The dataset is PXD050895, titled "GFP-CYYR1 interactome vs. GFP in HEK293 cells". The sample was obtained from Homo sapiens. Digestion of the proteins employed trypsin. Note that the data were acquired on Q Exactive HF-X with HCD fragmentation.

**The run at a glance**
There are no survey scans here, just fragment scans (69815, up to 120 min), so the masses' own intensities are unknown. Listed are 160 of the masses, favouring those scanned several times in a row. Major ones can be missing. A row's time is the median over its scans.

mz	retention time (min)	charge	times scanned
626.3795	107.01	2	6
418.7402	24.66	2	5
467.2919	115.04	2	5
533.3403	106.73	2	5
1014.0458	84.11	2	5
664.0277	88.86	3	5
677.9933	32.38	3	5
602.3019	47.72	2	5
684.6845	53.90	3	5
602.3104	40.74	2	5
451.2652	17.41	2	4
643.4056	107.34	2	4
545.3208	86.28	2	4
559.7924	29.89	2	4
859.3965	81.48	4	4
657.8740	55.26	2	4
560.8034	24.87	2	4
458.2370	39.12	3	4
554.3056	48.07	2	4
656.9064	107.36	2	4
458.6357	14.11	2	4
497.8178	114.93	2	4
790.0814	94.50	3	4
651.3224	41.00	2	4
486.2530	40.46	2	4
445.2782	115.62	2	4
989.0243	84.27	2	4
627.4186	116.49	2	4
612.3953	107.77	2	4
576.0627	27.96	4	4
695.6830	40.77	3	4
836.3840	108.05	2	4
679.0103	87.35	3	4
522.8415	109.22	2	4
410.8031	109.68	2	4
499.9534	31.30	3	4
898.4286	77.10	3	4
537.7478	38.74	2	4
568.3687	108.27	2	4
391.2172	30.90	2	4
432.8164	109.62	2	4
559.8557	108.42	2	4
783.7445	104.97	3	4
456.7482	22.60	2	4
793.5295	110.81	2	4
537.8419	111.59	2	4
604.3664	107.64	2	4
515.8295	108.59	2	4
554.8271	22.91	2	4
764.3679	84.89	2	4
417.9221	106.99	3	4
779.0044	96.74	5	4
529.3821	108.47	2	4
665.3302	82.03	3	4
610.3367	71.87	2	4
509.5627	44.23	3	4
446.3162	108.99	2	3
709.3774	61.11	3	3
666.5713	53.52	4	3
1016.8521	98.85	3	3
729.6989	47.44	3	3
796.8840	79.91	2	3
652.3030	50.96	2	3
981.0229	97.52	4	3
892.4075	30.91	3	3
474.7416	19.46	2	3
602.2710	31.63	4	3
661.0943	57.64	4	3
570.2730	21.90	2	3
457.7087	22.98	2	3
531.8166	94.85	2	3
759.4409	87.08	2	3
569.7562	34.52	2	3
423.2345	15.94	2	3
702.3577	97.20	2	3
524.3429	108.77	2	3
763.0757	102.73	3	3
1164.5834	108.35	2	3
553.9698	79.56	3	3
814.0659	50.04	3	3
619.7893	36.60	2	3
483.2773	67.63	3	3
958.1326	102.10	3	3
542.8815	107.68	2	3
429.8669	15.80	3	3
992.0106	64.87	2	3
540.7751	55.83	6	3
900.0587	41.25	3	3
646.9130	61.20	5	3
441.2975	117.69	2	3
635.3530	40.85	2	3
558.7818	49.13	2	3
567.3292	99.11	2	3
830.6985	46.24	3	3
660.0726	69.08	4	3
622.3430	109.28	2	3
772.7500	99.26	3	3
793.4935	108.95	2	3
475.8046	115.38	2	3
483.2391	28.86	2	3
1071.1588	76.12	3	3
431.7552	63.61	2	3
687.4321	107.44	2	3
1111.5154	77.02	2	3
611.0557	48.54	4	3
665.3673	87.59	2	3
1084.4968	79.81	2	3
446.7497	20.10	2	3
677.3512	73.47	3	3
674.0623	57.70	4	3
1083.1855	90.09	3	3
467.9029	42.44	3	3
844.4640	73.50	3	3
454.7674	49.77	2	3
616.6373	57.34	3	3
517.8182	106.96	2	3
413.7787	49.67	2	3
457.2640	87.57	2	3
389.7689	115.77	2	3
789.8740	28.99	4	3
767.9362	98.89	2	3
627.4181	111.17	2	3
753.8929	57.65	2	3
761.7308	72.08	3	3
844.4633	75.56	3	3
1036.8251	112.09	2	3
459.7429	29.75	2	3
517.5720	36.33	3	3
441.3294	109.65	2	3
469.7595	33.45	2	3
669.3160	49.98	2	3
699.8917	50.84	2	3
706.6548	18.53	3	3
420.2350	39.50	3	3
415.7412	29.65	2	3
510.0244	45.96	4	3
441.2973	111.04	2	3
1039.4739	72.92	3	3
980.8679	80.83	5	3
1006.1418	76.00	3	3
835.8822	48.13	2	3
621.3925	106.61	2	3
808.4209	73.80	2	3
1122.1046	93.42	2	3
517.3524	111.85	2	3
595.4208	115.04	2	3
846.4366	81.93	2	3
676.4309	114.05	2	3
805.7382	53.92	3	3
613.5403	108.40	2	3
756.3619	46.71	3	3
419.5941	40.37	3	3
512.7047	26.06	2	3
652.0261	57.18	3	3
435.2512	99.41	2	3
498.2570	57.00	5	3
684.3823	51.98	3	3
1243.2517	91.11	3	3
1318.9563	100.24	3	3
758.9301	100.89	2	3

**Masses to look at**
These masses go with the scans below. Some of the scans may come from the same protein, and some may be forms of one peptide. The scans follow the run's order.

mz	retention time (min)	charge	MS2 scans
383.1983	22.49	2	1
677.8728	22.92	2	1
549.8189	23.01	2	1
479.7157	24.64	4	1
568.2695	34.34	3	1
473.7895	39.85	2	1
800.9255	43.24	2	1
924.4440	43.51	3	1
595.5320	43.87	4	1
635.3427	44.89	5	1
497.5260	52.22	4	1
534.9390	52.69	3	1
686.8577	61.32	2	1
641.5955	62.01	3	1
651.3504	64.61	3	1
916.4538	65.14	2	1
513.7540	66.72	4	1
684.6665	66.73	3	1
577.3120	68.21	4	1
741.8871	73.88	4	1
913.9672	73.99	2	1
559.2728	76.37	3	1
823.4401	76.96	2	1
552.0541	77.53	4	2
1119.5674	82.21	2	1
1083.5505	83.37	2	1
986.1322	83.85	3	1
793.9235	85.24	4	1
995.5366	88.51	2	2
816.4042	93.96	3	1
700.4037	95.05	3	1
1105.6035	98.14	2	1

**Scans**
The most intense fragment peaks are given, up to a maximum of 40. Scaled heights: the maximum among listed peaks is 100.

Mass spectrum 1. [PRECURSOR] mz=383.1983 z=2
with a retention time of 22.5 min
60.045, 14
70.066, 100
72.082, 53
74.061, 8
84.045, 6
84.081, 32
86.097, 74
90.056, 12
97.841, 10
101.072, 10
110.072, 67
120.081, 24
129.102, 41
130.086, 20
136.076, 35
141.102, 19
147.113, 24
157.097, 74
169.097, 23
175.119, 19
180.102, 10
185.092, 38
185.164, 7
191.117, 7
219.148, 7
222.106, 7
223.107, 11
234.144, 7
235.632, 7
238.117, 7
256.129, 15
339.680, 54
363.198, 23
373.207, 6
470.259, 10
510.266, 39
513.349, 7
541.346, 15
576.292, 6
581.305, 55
Fragment annotation: 175.119 y1+, 363.198 y3+, 510.266 y4+, 581.305 y5+, 339.680 y6++, 185.092 b2+, 256.129 b3+, 238.117 b3-H2O+, 60.045 a1+, 157.097 a2+, 141.102 internal-PA-CO, 169.097 internal-PA, 70.066 immonium P, 74.061 immonium T, 120.081 immonium F
Top hit: SPAFTSR, 0.99

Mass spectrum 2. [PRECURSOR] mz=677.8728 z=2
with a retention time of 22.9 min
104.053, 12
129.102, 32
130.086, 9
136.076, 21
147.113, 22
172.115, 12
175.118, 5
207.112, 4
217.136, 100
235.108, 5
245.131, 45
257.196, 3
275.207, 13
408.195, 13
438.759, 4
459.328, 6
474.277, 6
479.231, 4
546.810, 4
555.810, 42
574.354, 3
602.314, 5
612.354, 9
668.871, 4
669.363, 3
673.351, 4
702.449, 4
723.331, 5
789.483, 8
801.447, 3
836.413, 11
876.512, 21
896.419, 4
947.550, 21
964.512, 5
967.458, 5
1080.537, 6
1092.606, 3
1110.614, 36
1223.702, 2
Fragment annotation: 147.113 y1+, 275.207 y2+, 459.328 y4+, 574.354 y5+, 702.449 y6+, 789.483 y7+, 876.512 y8+, 438.759 y8++, 947.550 y9+, 474.277 y9++, 1110.614 y10+, 555.810 y10++, 1223.702 y11+, 612.354 y11++, 245.131 b2+, 408.195 b3+, 479.231 b4+, 896.419 b8+, 967.458 b9+, 1080.537 b10+, 129.102 y1-H2O+, 130.086 y1-NH3+, 257.196 y2-H2O+, 1092.606 y10-H2O+, 546.810 y10-H2O++, 217.136 a2+, 668.871 prec-H2O++, 669.363 prec-NH3++, 207.112 internal-YA-CO, 235.108 internal-YA, 104.053 immonium M, 136.076 immonium Y
Top hit: MIYASSKDAIKK, 0.99

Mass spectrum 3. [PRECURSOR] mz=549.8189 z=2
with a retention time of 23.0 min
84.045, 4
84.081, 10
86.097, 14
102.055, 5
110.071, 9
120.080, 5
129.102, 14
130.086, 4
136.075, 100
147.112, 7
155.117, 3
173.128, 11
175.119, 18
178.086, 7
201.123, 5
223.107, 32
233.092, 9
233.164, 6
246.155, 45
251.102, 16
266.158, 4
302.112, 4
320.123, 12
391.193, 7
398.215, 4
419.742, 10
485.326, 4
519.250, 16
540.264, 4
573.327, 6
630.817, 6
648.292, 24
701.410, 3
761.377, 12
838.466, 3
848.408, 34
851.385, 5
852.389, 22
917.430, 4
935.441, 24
Fragment annotation: 147.112 y1+, 573.327 y5+, 701.410 y6+, 838.466 y7+, 419.742 y7++, 398.215 b3+, 129.102 y1-H2O+, 130.086 y1-NH3+, 233.164 a2+, 84.045 immonium E-H2O, 84.081 immonium K-NH3, 86.097 immonium L/I, 102.055 immonium E, 110.071 immonium H, 120.080 immonium F
Top hit: FLHKPSIEK, 0.90
Looks chimeric with: YSSLEQSER/2 at m/z 549.76, with 175.119 y1+, 251.102 b2+, 391.193 y3+, 519.250 y4+, 648.292 y5+, 761.377 y6+, 848.408 y7+, 935.441 y8+

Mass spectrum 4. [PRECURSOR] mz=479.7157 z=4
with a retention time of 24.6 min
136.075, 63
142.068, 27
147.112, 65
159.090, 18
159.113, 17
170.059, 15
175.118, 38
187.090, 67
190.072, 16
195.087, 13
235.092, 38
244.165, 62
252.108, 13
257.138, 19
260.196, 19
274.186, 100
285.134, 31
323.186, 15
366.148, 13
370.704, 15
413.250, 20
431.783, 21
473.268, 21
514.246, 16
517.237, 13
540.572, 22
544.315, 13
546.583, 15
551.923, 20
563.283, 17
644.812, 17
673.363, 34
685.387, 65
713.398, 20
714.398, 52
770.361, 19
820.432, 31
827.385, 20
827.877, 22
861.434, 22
Fragment annotation: 147.112 y1+, 323.186 y5++, 861.434 y7+, 563.283 y9++, 644.812 y10++, 770.361 y13++, 827.385 y14++, 551.923 y14+++, 235.092 a2+, 252.108 internal-GGH, 366.148 internal-NGGH, 136.075 immonium Y
Top hit: MMNGGHYTYSENRVEK, 0.90

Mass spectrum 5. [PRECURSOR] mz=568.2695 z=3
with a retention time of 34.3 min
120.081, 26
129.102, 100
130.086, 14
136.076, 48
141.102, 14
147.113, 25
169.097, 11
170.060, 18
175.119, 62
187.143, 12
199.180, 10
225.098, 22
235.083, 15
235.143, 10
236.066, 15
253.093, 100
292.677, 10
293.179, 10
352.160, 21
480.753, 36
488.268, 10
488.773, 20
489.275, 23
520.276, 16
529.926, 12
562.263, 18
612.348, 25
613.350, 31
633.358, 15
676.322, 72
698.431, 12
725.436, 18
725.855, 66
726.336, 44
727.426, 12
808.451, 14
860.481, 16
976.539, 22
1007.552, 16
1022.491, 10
Fragment annotation: 175.119 y1+, 480.753 y7++, 676.322 y10++, 725.855 y11++, 529.926 y12+++, 253.093 b2+, 352.160 b3+, 235.083 b2-H2O+, 225.098 a2+, 562.263 prec-H2O+++, 120.081 immonium F, 136.076 immonium Y
Top hit: DHVFEDSYRELHR, 0.90

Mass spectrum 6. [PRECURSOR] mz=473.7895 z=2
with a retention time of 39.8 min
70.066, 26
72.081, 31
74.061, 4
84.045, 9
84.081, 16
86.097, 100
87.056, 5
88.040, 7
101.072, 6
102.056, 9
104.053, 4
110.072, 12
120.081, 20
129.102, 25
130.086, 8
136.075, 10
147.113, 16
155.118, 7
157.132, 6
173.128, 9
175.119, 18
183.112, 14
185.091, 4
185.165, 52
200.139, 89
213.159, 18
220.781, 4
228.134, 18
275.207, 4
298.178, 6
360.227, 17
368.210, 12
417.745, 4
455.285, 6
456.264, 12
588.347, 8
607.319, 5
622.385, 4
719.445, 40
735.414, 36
Fragment annotation: 147.113 y1+, 275.207 y2+, 622.385 y5+, 719.445 y6+, 360.227 y6++, 228.134 b2+, 129.102 y1-H2O+, 130.086 y1-NH3+, 87.056 a1+, 200.139 a2+, 185.091 internal-PS, 298.178 internal-LPS, 70.066 immonium P, 84.081 immonium K-NH3, 86.097 immonium L/I, 120.081 immonium F
Top hit: NLPSLFKK, 0.99

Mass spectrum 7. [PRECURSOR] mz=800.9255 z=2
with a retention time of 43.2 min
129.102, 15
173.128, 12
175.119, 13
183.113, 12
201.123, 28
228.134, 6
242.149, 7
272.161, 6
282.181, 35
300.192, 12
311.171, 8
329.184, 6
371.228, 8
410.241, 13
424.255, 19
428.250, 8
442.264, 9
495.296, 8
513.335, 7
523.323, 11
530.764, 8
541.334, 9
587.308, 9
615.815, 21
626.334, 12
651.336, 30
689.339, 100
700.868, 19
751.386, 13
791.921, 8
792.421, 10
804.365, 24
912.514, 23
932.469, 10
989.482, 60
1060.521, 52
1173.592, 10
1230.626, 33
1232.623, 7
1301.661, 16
Fragment annotation: 175.119 y1+, 689.339 y6+, 804.365 y7+, 932.469 y8+, 989.482 y9+, 1060.521 y10+, 530.764 y10++, 587.308 y11++, 1230.626 y12+, 615.815 y12++, 1301.661 y13+, 651.336 y13++, 700.868 y14++, 751.386 y15++, 201.123 b2+, 300.192 b3+, 371.228 b4+, 428.250 b5+, 541.334 b6+, 912.514 b10+, 183.113 b2-H2O+, 282.181 b3-H2O+, 410.241 b5-H2O+, 523.323 b6-H2O+, 173.128 a2+, 513.335 a6+, 791.921 prec-H2O++, 228.134 internal-VQ, 242.149 internal-AGL, 272.161 internal-TVA, 329.184 internal-TVAG, 792.421 prec-H2O++ isotope
Top hit: VTVAGLAGKDPVQCSR, 0.99

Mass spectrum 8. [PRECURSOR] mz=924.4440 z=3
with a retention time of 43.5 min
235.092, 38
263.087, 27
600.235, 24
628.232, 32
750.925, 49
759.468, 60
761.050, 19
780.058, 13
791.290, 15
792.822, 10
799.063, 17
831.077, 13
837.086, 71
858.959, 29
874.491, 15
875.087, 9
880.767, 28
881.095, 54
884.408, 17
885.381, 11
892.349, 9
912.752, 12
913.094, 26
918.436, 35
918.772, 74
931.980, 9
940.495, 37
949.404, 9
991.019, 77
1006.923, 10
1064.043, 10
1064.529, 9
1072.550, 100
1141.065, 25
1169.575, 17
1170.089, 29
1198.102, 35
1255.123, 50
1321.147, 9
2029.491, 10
Relative to scan 4, the neutral mass is about 855.48 Da heavier. Shifted by that mass, divided by the ion's charge: that scan's y5++ to 750.925 (y13++ here), y9++ to 991.019 (y17++ here), y10++ to 1072.550 (y18++ here), y13++ to 1198.102 (y21++ here), y14++ to 1255.123 (y22++ here).
Fragment annotation: 759.468 y7+, 874.491 y8+, 750.925 y13++, 858.959 y15++, 940.495 y16++, 991.019 y17++, 1072.550 y18++, 1141.065 y19++, 1169.575 y20++, 1198.102 y21++, 799.063 y21+++, 1255.123 y22++, 837.086 y22+++, 880.767 y23+++, 263.087 b2+, 628.232 b6+, 791.290 b7+, 892.349 b8+, 885.381 b15++, 949.404 b16++, 1006.923 b17++, 931.980 y16-NH3++, 1064.043 y18-NH3++, 235.092 a2+, 600.235 a6+, 918.436 prec-H2O+++, 918.772 prec-NH3+++, 881.095 y23+++ isotope
Top hit: MMNGGHYTYSENRVEKDGLILTSR, 0.99

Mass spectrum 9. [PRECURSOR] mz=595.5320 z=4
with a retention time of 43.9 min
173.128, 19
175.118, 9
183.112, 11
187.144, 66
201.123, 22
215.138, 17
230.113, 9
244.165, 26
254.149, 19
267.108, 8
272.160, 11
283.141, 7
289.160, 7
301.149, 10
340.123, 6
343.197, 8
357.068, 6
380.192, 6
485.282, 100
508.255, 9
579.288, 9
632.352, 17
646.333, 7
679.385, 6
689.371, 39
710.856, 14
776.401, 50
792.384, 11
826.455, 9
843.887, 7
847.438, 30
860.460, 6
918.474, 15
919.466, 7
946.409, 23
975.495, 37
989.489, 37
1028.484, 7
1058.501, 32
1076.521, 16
Fragment annotation: 646.333 y11++, 710.856 y12++, 792.384 y13++, 843.887 y14++, 267.108 b2+, 380.192 b3+, 508.255 b4+, 579.288 b5+, 272.160 y5-H2O++
Top hit: HELQANCYEEVKDRCTLAEK, 0.90

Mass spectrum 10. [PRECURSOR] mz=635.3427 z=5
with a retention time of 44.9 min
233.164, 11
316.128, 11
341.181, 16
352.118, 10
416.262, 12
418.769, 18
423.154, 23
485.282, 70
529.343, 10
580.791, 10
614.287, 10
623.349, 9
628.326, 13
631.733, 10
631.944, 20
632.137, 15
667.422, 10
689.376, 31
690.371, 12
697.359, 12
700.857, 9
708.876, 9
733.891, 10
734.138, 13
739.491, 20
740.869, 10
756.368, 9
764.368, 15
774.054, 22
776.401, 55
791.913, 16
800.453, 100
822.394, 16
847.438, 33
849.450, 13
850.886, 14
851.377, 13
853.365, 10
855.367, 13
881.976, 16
Fragment annotation: 416.262 y3+, 529.343 y4+, 739.491 y6+, 418.769 y7++, 800.453 y14++, 881.976 y15++, 628.326 b12-H2O++, 697.359 b13-NH3++, 631.733 prec-H2O^5, 631.944 prec-NH3^5
Top hit: QLTANTGHTIHVHYPGNRQPNPPLILQR, 0.60

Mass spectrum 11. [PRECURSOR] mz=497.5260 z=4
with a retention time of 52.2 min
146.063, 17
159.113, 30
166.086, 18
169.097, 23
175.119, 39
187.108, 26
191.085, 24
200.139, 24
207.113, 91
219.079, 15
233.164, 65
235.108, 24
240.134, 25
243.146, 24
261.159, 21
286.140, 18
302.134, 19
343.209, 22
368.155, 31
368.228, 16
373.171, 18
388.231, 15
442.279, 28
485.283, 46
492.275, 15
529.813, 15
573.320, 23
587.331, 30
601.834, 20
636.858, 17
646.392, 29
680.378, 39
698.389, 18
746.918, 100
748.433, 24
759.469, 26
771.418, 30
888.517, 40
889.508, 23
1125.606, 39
Fragment annotation: 175.119 y1+, 343.209 y3+, 442.279 y4+, 573.320 y5+, 771.418 y7+, 1125.606 y10+, 698.389 y13++, 746.918 y14++, 261.159 b2+, 243.146 b2-H2O+, 233.164 a2+, 240.134 internal-PAA, 368.228 internal-PAAK
Top hit: LFSFPAAKPKEPTMVAPR, 0.99

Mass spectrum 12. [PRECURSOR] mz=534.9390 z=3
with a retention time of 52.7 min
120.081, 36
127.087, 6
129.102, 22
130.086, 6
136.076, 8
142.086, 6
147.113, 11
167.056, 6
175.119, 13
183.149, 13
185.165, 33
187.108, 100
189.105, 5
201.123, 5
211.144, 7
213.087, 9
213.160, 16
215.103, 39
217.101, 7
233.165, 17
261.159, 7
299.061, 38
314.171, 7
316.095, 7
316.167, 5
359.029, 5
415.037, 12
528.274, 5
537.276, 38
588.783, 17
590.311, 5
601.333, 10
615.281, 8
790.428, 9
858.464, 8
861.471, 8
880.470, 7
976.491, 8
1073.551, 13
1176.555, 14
Fragment annotation: 147.113 y1+, 590.311 y5+, 790.428 y7+, 861.471 y8+, 976.491 y9+, 1073.551 y10+, 537.276 y10++, 1176.555 y11+, 588.783 y11++, 215.103 b2+, 314.171 b3+, 129.102 y1-H2O+, 130.086 y1-NH3+, 528.274 y10-H2O++, 187.108 a2+, 185.165 internal-VI-CO, 189.105 internal-IC-CO, 201.123 internal-SL, 213.087 internal-PD, 213.160 internal-VI, 217.101 internal-IC, 316.095 internal-CPD, 316.167 internal-VIC
Top hit: DVVICPDASLEDAKK, 0.99

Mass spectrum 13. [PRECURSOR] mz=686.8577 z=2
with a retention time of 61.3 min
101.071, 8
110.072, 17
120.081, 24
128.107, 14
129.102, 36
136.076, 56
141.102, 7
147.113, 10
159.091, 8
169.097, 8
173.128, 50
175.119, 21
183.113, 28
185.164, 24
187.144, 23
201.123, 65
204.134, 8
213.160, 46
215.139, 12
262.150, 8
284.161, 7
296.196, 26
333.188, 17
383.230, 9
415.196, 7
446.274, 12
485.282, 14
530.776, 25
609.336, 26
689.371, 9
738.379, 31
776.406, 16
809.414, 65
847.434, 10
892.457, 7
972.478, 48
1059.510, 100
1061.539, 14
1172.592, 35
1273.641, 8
Fragment annotation: 175.119 y1+, 262.150 y2+, 333.188 y3+, 446.274 y4+, 609.336 y5+, 738.379 y6+, 809.414 y7+, 972.478 y8+, 1059.510 y9+, 1172.592 y10+, 1273.641 y11+, 201.123 b2+, 183.113 b2-H2O+, 296.196 b3-H2O+, 383.230 b4-H2O+, 173.128 a2+, 187.144 internal-TI-CO, 215.139 internal-TI, 136.076 immonium Y
Top hit: VTISYAEYIASR, 0.99

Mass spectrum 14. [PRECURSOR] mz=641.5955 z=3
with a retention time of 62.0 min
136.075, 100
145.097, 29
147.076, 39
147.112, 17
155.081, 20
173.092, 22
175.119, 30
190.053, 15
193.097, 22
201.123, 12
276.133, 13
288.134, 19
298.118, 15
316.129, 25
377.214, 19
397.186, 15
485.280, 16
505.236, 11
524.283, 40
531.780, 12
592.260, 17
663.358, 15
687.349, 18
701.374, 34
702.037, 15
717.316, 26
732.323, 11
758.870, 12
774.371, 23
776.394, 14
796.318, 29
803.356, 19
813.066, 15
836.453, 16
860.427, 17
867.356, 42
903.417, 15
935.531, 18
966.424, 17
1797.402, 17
Fragment annotation: 175.119 y1+, 377.214 y3+, 524.283 y4+, 687.349 y5+, 774.371 y6+, 903.417 y7+, 193.097 a2+, 136.075 immonium Y
Top hit: GYNDDYYEESYFTTR, 0.90

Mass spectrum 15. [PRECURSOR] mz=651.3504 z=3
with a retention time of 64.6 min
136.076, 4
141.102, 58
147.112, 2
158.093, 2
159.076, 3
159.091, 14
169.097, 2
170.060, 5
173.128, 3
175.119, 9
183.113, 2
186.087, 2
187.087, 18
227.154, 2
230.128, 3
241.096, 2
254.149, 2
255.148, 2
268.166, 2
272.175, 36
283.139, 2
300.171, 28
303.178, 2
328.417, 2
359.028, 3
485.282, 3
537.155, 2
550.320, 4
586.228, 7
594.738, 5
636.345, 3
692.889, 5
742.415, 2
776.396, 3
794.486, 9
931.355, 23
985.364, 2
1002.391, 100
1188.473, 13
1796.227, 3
Fragment annotation: 175.119 y1+, 794.486 y7+, 550.320 y10++, 636.345 y12++, 692.889 y13++, 742.415 y14++, 158.093 y1-NH3+, 159.076 a2+
Top hit: DAGGPAVLGDPAHPPQLLAR, 0.90

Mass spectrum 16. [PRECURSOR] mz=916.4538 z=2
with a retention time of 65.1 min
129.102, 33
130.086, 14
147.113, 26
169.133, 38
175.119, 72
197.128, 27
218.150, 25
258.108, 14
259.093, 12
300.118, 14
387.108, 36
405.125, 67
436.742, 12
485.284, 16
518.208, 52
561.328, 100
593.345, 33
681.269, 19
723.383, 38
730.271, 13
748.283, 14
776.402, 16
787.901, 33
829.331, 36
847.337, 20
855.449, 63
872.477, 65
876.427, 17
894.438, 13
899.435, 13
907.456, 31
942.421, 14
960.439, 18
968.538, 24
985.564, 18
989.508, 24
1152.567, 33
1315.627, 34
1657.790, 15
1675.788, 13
Fragment annotation: 175.119 y1+, 561.328 y4+, 872.477 y7+, 985.564 y8+, 593.345 y10++, 723.383 y12++, 787.901 y13++, 258.108 b3+, 748.283 b7+, 847.337 b8+, 960.439 b9+, 1657.790 b15+, 855.449 y7-NH3+, 968.538 y8-NH3+, 730.271 b7-H2O+, 829.331 b8-H2O+, 942.421 b9-H2O+, 907.456 prec-H2O++, 169.133 internal-PV-CO, 197.128 internal-PV, 259.093 internal-EE
Top hit: GAEEMETVIPVDVMRR, 0.99

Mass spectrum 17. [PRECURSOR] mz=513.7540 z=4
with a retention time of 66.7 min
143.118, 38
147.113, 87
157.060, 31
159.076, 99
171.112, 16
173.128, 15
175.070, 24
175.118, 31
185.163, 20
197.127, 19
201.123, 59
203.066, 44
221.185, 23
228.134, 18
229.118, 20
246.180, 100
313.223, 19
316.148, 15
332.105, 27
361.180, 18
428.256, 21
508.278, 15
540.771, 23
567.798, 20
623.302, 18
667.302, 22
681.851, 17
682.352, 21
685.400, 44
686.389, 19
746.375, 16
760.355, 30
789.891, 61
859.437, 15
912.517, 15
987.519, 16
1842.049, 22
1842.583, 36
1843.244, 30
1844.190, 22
Fragment annotation: 147.113 y1+, 246.180 y2+, 508.278 y4+, 623.302 y5+, 760.355 y6+, 859.437 y7+, 987.519 y8+, 567.798 y9++, 681.851 y11++, 746.375 y12++, 789.891 y13++, 159.076 b2+, 173.128 internal-LS-CO, 175.070 internal-SD-CO, 201.123 internal-LS, 203.066 internal-SD, 229.118 internal-DL, 316.148 internal-SDL, 332.105 internal-SED, 682.352 y11++ isotope
Top hit: SASDLSEDLFKVHDFDVK, 0.99

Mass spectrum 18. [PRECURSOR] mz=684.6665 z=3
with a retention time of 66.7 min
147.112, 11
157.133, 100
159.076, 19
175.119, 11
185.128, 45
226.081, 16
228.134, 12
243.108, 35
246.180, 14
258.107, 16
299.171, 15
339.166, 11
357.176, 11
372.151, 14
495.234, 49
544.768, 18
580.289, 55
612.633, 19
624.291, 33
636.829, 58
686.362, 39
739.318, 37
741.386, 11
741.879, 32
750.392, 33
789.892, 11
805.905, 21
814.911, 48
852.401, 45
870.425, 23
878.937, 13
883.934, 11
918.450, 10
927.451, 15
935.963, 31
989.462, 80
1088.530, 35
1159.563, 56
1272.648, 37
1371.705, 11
Same neutral mass as scan 17, in a different charge state and at about the same time. Shared peaks include that scan's b2+, y1+, y2+ and y13++.
Fragment annotation: 147.112 y1+, 246.180 y2+, 789.892 y13++, 159.076 b2+
Top hit: SASDLSEDLFKVHDFDVK, 0.60

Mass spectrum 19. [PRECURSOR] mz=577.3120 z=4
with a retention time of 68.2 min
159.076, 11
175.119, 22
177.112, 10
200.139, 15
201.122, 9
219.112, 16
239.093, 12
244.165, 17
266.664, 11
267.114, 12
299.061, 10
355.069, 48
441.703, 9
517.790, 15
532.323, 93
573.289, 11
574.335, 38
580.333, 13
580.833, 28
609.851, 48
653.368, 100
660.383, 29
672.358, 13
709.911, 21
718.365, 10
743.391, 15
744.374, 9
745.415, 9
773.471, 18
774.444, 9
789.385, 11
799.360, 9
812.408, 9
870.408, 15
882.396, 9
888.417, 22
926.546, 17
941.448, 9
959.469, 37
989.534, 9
Fragment annotation: 175.119 y1+, 517.790 y9++, 574.335 y10++, 609.851 y11++, 653.368 y12++, 709.911 y13++, 888.417 b9+, 870.408 b9-H2O+
Top hit: LFGHSSTSALSAILRSPAFTSR, 0.90

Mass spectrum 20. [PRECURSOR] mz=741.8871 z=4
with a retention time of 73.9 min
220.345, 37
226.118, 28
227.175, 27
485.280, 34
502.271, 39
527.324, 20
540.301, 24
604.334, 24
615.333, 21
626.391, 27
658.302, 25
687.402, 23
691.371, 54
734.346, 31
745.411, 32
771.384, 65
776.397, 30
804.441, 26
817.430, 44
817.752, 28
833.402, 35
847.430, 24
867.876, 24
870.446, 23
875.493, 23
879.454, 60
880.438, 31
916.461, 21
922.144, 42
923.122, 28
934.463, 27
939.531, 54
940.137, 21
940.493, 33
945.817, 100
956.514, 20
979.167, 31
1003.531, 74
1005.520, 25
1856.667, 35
Fragment annotation: 745.411 y7+, 615.333 y12++, 226.118 b3-H2O+, 956.514 b11-H2O+
Top hit: GSVAGGAVYLVYDQELLGPSDKSQAALQK, 0.60

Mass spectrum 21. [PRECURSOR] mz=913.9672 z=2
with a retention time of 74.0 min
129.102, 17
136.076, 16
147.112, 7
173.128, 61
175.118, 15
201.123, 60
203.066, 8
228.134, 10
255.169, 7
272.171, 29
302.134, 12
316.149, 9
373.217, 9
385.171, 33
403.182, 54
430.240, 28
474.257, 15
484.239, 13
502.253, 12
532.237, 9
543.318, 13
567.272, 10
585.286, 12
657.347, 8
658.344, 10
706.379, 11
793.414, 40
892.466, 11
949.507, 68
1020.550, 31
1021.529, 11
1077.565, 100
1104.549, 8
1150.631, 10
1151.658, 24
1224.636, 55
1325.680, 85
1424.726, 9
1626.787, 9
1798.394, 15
Fragment annotation: 175.118 y1+, 272.171 y2+, 373.217 y3+, 430.240 y4+, 543.318 y5+, 706.379 y6+, 793.414 y7+, 949.507 y9+, 1020.550 y10+, 1077.565 y11+, 1224.636 y12+, 1325.680 y13+, 1626.787 y16+, 201.123 b2+, 403.182 b4+, 502.253 b5+, 385.171 b4-H2O+, 484.239 b5-H2O+, 585.286 b6-H2O+, 173.128 a2+, 474.257 a5+, 203.066 internal-SD, 228.134 internal-AGV, 302.134 internal-SDV, 316.149 internal-ISD, 136.076 immonium Y
Top hit: SISDVTFGAGVSYIGTPR, 0.99

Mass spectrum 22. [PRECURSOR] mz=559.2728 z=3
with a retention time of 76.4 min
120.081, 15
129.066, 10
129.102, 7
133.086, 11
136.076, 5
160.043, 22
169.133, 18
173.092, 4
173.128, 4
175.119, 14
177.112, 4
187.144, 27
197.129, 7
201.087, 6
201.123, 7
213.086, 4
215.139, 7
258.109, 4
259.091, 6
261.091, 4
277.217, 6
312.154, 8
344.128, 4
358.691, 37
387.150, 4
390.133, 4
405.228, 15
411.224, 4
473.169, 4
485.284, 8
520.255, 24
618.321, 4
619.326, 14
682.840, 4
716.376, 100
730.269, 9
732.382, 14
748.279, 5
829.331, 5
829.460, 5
Compared with scan 16, this peptide measures about 156.10 Da lighter. Shared peaks include scan 16's b3+, b7+ and y1+. Shifted by that mass: that scan's y4+ to 405.228 (y3+ here), y7+ to 716.376 (y6+ here), y8+ to 829.460 (y7+ here).
Fragment annotation: 175.119 y1+, 405.228 y3+, 520.255 y4+, 619.326 y5+, 716.376 y6+, 358.691 y6++, 829.460 y7+, 129.066 b2+, 258.109 b3+, 387.150 b4+, 748.279 b7+, 730.269 b7-H2O+, 829.331 b8-H2O+, 169.133 internal-PV-CO, 173.092 internal-AE-CO, 173.128 internal-TV-CO, 197.129 internal-PV, 201.087 internal-AE, 201.123 internal-TV, 259.091 internal-EE, 261.091 internal-EM, 312.154 internal-PVD, 390.133 internal-EEM, 411.224 internal-PVDV
Top hit: GAEEMETVIPVDVMR, 0.99

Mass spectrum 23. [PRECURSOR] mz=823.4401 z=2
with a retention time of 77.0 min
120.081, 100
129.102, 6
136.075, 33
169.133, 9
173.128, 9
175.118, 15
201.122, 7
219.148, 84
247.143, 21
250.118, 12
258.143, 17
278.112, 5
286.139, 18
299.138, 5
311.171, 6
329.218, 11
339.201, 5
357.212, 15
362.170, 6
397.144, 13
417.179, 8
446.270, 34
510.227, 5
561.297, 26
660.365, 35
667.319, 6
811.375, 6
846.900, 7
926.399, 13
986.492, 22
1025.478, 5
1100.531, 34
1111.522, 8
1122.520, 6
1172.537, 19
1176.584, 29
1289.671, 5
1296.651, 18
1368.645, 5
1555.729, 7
Fragment annotation: 1176.584 y11+, 1289.671 y12+, 201.122 b2+, 258.143 b3+, 357.212 b4+, 129.102 y1-H2O+, 339.201 b4-H2O+, 173.128 a2+, 329.218 a4+, 120.081 immonium F
Top hit: SLGVLPFTLNSGSPEK, 0.90
Looks chimeric with: FVDGLMIHSGDPVNYYVDTAVR/3 at m/z 823.40, with 175.118 y1+, 247.143 b2+, 362.170 b3+, 446.270 y4+, 561.297 y5+, 660.365 y6+, 986.492 y8+, 1100.531 y9+, 1172.537 b11+, 1296.651 y11+, 1555.729 y14+

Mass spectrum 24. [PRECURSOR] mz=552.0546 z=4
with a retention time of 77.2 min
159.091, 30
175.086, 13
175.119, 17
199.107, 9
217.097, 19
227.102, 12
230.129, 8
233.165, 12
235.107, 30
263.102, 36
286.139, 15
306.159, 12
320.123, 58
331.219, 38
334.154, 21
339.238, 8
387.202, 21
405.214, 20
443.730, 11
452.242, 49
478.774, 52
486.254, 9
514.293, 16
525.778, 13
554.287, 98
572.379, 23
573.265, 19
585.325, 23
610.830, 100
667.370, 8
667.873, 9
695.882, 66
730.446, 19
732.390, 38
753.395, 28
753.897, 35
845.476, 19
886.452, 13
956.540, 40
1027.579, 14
Fragment annotation: 572.379 y5+, 730.446 y7+, 956.540 y9+, 478.774 y9++, 1027.579 y10+, 514.293 y10++, 486.254 b4+, 585.325 b5+, 732.390 b6+, 845.476 b7+, 339.238 internal-PLK, 159.091 immonium W
Top hit: KEDLVFIFWAPESAPLKSK, 0.90

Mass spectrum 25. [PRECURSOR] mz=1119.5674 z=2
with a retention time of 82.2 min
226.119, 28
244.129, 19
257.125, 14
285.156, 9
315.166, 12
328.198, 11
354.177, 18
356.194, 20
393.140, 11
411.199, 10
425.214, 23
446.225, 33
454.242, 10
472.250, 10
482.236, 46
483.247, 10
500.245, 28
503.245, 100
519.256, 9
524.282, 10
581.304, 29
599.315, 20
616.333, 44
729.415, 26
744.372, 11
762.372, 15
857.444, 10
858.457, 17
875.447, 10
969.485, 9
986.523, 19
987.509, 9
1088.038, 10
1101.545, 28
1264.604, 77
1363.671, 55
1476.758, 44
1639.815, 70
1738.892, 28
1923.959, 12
Fragment annotation: 446.225 y4+, 503.245 y5+, 616.333 y6+, 729.415 y7+, 858.457 y8+, 986.523 y9+, 1101.545 y10+, 1264.604 y11+, 1363.671 y12+, 1476.758 y13+, 1639.815 y14+, 1738.892 y15+, 1923.959 y18+, 244.129 b3+, 315.166 b4+, 500.245 b7+, 599.315 b8+, 762.372 b9+, 969.485 y9-NH3+, 226.119 b3-H2O+, 354.177 b5-H2O+, 411.199 b6-H2O+, 482.236 b7-H2O+, 581.304 b8-H2O+, 744.372 b9-H2O+, 857.444 b10-H2O+, 472.250 a7+, 257.125 internal-AGGA, 285.156 internal-VAGG
Top hit: GSVAGGAVYLVYDQELLGPSDK, 0.99

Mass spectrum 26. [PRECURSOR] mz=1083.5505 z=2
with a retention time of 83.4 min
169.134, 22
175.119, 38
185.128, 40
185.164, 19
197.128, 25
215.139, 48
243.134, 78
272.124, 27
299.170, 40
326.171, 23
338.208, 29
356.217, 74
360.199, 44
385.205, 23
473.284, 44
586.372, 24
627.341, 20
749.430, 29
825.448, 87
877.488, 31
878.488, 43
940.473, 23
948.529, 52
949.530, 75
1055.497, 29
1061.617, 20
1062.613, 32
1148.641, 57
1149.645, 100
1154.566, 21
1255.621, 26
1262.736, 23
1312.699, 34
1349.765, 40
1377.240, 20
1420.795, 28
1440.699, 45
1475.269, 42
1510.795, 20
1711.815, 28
Fragment annotation: 825.448 y7+, 940.473 y8+, 1055.497 y9+, 1154.566 y10+, 1255.621 y11+, 1440.699 y13+, 1711.815 y16+, 243.134 b2+, 356.217 b3+, 627.341 b6+, 338.208 b3-H2O+, 215.139 a2+, 272.124 internal-VGD, 385.205 internal-LVGD
Top hit: EILVGDVGQTVDDPYATFVK, 0.99
Looks chimeric with: IANPVEGSSGRQVTITGSAASISLAQYLINAR/3 at m/z 1082.24, with 175.119 y1+, 185.128 b2+, 299.170 b3+, 360.199 y3+, 473.284 y4+, 749.430 y6+, 877.488 y7+, 948.529 y8+, 1148.641 y10+

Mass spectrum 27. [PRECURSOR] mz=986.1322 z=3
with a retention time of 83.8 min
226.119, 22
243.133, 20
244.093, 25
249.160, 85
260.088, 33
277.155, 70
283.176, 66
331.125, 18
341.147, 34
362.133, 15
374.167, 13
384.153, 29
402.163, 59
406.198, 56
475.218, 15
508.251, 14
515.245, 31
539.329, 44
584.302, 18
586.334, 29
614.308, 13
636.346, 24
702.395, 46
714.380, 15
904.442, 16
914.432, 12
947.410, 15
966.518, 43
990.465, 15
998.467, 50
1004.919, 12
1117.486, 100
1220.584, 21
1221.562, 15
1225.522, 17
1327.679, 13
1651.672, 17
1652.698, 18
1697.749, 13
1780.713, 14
Fragment annotation: 1652.698 y16+
Top hit: LQAVMCIISTIMESCPSTSSFYSSATAK, 0.55; alternatively QSGTRHTQTSSGGQAASSHEQARSSAGER, 0.15
The evidence is split between these peptides.
Looks chimeric with: SGDAAIVDMVPGKPM[Oxidation]CVESFSDYPPLGR/3 at m/z 985.46, with 260.088 b3+, 331.125 b4+, 402.163 b5+, 515.245 b6+, 539.329 y5+, 702.395 y6+

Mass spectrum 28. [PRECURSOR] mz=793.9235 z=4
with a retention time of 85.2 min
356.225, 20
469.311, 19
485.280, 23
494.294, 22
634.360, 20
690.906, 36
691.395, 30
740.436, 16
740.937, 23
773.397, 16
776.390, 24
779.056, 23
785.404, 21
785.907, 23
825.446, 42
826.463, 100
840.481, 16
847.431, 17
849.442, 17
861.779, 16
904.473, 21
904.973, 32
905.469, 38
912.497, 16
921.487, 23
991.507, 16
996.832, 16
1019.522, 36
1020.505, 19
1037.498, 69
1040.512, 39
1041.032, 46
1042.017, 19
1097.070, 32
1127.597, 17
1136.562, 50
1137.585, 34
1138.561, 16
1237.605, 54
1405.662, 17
Fragment annotation: 494.294 y4+, 825.446 y7+, 1037.498 y9+, 1136.562 y10+, 1237.605 y11+, 356.225 b3+, 469.311 b4+, 840.481 b7+, 634.360 b11++, 690.906 b12++, 740.436 b13++, 826.463 b15++, 1405.662 y13-NH3+, 740.937 b13++ isotope
Top hit: KNIILEEGKEILVGDVGQTVD[Dehydrated]DPYATFVK, 0.20; alternatively KNIILEEGKEILVGDVGQTVDD[Dehydrated]PYATFVK, 0.20
The doubt is over which residue is modified.

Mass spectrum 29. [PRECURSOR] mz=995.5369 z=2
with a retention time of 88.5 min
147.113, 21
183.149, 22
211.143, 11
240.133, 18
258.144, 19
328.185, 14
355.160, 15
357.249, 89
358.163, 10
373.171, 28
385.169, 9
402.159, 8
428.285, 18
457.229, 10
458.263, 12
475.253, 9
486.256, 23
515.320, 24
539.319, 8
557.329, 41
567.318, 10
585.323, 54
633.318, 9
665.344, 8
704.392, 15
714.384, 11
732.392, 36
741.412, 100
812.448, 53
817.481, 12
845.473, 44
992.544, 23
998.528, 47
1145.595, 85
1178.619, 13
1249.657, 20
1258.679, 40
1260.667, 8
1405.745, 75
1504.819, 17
Relative to scan 24, the neutral mass is about 215.13 Da lighter. Recurring here: that scan's b4+, b5+, b6+ and b7+. Moved by the same mass: that scan's y5+ to 357.249 (y3+ here), y7+ to 515.320 (y5+ here), y9+ to 741.412 (y7+ here), y10+ to 812.448 (y8+ here).
Fragment annotation: 147.113 y1+, 357.249 y3+, 428.285 y4+, 515.320 y5+, 741.412 y7+, 812.448 y8+, 998.528 y9+, 1145.595 y10+, 1258.679 y11+, 1405.745 y12+, 1504.819 y13+, 258.144 b2+, 373.171 b3+, 486.256 b4+, 585.323 b5+, 732.392 b6+, 845.473 b7+, 992.544 b8+, 1178.619 b9+, 1249.657 b10+, 240.133 b2-H2O+, 355.160 b3-H2O+, 567.318 b5-H2O+, 714.384 b6-H2O+, 665.344 b11-NH3++, 458.263 a4+, 557.329 a5+, 704.392 a6+, 817.481 a7+, 183.149 internal-PL-CO, 211.143 internal-PL, 328.185 internal-DLV, 358.163 internal-EDL, 385.169 internal-APES, 457.229 internal-EDLV, 475.253 internal-DLVF
Top hit: KEDLVFIFWAPESAPLK, 0.99

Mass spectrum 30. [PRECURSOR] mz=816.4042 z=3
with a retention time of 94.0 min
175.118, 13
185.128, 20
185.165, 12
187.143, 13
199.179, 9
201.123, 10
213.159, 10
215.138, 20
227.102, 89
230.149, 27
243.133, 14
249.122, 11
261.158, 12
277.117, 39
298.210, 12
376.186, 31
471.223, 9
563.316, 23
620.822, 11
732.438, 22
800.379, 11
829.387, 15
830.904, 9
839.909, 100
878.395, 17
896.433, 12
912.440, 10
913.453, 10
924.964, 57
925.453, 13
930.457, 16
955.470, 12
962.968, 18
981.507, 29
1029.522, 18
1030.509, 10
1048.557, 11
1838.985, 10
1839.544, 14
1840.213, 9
Fragment annotation: 230.149 b2+, 930.457 b8+, 1029.522 b9+, 829.387 b16++, 227.102 y2-H2O+, 912.440 b8-H2O+, 620.822 b11-NH3++, 962.968 b19-H2O++
Top hit: TKPMLETEVLDNDGGGLATIFEP, 0.60

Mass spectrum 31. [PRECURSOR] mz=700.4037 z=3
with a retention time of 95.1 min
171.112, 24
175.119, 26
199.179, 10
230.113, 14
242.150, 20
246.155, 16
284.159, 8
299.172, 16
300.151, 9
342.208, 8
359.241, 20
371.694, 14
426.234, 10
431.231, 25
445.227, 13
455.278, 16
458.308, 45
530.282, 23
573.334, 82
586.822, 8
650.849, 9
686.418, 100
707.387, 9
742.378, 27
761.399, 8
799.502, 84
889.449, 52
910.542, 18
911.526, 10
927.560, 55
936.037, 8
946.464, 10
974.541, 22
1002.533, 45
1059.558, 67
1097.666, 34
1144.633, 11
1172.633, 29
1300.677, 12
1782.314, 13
Fragment annotation: 175.119 y1+, 246.155 y2+, 359.241 y3+, 458.308 y4+, 573.334 y5+, 686.418 y6+, 799.502 y7+, 927.560 y8+, 1097.666 y10+, 230.113 b2+, 742.378 b6+, 371.694 b6++, 889.449 b7+, 445.227 b7++, 1002.533 b8+, 1059.558 b9+, 530.282 b9++, 1172.633 b10+, 586.822 b10++, 650.849 b11++, 707.387 b12++, 342.208 y3-NH3+, 910.542 y8-NH3+, 455.278 y8-H2O++, 974.541 a8+, 171.112 internal-IG, 242.150 internal-QL, 299.172 internal-GLQ
Top hit: TQLRNEFIGLQLLDVLAR, 0.99

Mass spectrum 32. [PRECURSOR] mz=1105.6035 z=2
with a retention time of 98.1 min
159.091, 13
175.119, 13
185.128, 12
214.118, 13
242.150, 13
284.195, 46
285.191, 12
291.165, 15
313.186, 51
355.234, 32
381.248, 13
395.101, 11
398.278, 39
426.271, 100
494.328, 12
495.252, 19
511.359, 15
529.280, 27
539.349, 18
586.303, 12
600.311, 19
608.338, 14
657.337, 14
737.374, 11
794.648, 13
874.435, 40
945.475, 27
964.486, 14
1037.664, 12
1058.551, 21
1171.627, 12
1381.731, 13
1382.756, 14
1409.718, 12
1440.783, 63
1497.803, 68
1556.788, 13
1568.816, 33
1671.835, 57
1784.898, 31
Fragment annotation: 291.165 y3+, 495.252 y5+, 608.338 y6+, 737.374 y7+, 874.435 y8+, 945.475 y9+, 1058.551 y10+, 1171.627 y11+, 1440.783 y14+, 1497.803 y15+, 1568.816 y16+, 1671.835 y17+, 1784.898 y18+, 284.195 b3+, 355.234 b4+, 426.271 b5+, 539.349 b6+, 511.359 a6+, 185.128 internal-IA
Top hit: GLIAAICAGPTALLAHEIGFGSK, 0.99

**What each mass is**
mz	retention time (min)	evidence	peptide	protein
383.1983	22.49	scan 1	SPAFTSR	HUWE1
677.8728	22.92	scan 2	MIYASSKDAIKK	CFL1 (or a close relative)
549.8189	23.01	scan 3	FLHKPSIEK	FPGT
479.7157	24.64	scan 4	MMNGGHYTYSENRVEK	PARK7
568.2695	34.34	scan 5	DHVFEDSYRELHR	HUWE1
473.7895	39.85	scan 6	NLPSLFKK	XPO5
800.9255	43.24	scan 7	VTVAGLAGKDPVQCSR	PARK7
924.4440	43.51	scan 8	MMNGGHYTYSENRVEKDGLILTSR	PARK7
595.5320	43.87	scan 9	HELQANCYEEVKDRCTLAEK	CFL1
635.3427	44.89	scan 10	QLTANTGHTIHVHYPGNRQPNPPLILQR (uncertain)	HUWE1, if the peptide is right
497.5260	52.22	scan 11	LFSFPAAKPKEPTMVAPR	INF2
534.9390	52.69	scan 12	DVVICPDASLEDAKK	PARK7
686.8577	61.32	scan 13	VTISYAEYIASR	AMMECR1L
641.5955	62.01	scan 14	GYNDDYYEESYFTTR	EMD
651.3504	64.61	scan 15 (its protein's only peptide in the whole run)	DAGGPAVLGDPAHPPQLLAR	TBX1 (rests on one peptide)
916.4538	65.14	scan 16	GAEEMETVIPVDVMRR	PARK7
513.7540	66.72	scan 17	SASDLSEDLFKVHDFDVK	RTF1
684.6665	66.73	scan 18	SASDLSEDLFKVHDFDVK (uncertain)	RTF1, if the peptide is right
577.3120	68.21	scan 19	LFGHSSTSALSAILRSPAFTSR	HUWE1
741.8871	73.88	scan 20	GSVAGGAVYLVYDQELLGPSDKSQAALQK (uncertain)	MICOS13, if the peptide is right
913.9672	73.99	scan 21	SISDVTFGAGVSYIGTPR	NCAPD3
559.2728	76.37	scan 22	GAEEMETVIPVDVMR	PARK7
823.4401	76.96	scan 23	SLGVLPFTLNSGSPEK	NCAPD3
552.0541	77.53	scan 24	KEDLVFIFWAPESAPLKSK	CFL1 (or a close relative)
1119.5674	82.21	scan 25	GSVAGGAVYLVYDQELLGPSDK	MICOS13
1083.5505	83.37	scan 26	EILVGDVGQTVDDPYATFVK	CFL1
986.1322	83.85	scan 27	LQAVMCIISTIMESCPSTSSFYSSATAK (uncertain)	HUWE1, if the peptide is right
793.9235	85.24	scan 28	KNIILEEGKEILVGDVGQTVD[Dehydrated]DPYATFVK (only a guess)	CFL1, if the peptide is right
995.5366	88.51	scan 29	KEDLVFIFWAPESAPLK	CFL1 (or a close relative)
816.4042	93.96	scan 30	TKPMLETEVLDNDGGGLATIFEP (uncertain)	XPO5, if the peptide is right
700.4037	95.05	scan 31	TQLRNEFIGLQLLDVLAR	INF2
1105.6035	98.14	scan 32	GLIAAICAGPTALLAHEIGFGSK	PARK7

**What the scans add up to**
- Scans 1, 5 and 19: 3 peptides of E3 ubiquitin-protein ligase HUWE1 (HUWE1, Q7Z6Z7). These scans cover residues 3112-3133 and 4024-4036 of its 4374 residues. Scans 10 and 27 may belong here too.
- Scans 2, 9, 24, 26 and 29: 5 peptides of Cofilin-1 (CFL1, P23528). These scans cover residues 54-73, 96-126 and 133-152 of its 166 residues. 3 of the peptides could also come from a close relative. Scan 28 may belong here too.
- Scans 4, 7, 8, 12, 16, 22 and 32: 7 peptides of Parkinson disease protein 7 (PARK7, Q99497). These scans cover residues 13-28, 33-63, 100-122 and 133-156 of its 189 residues.
- Scans 11 and 31: 2 peptides of Inverted formin-2 (INF2, Q27J81). These scans cover residues 215-232 and 605-622 of its 1249 residues.
- Scans 21 and 23: 2 peptides of Condensin-2 complex subunit D3 (NCAPD3, P42695). These scans cover residues 1372-1387 and 1419-1436 of its 1498 residues.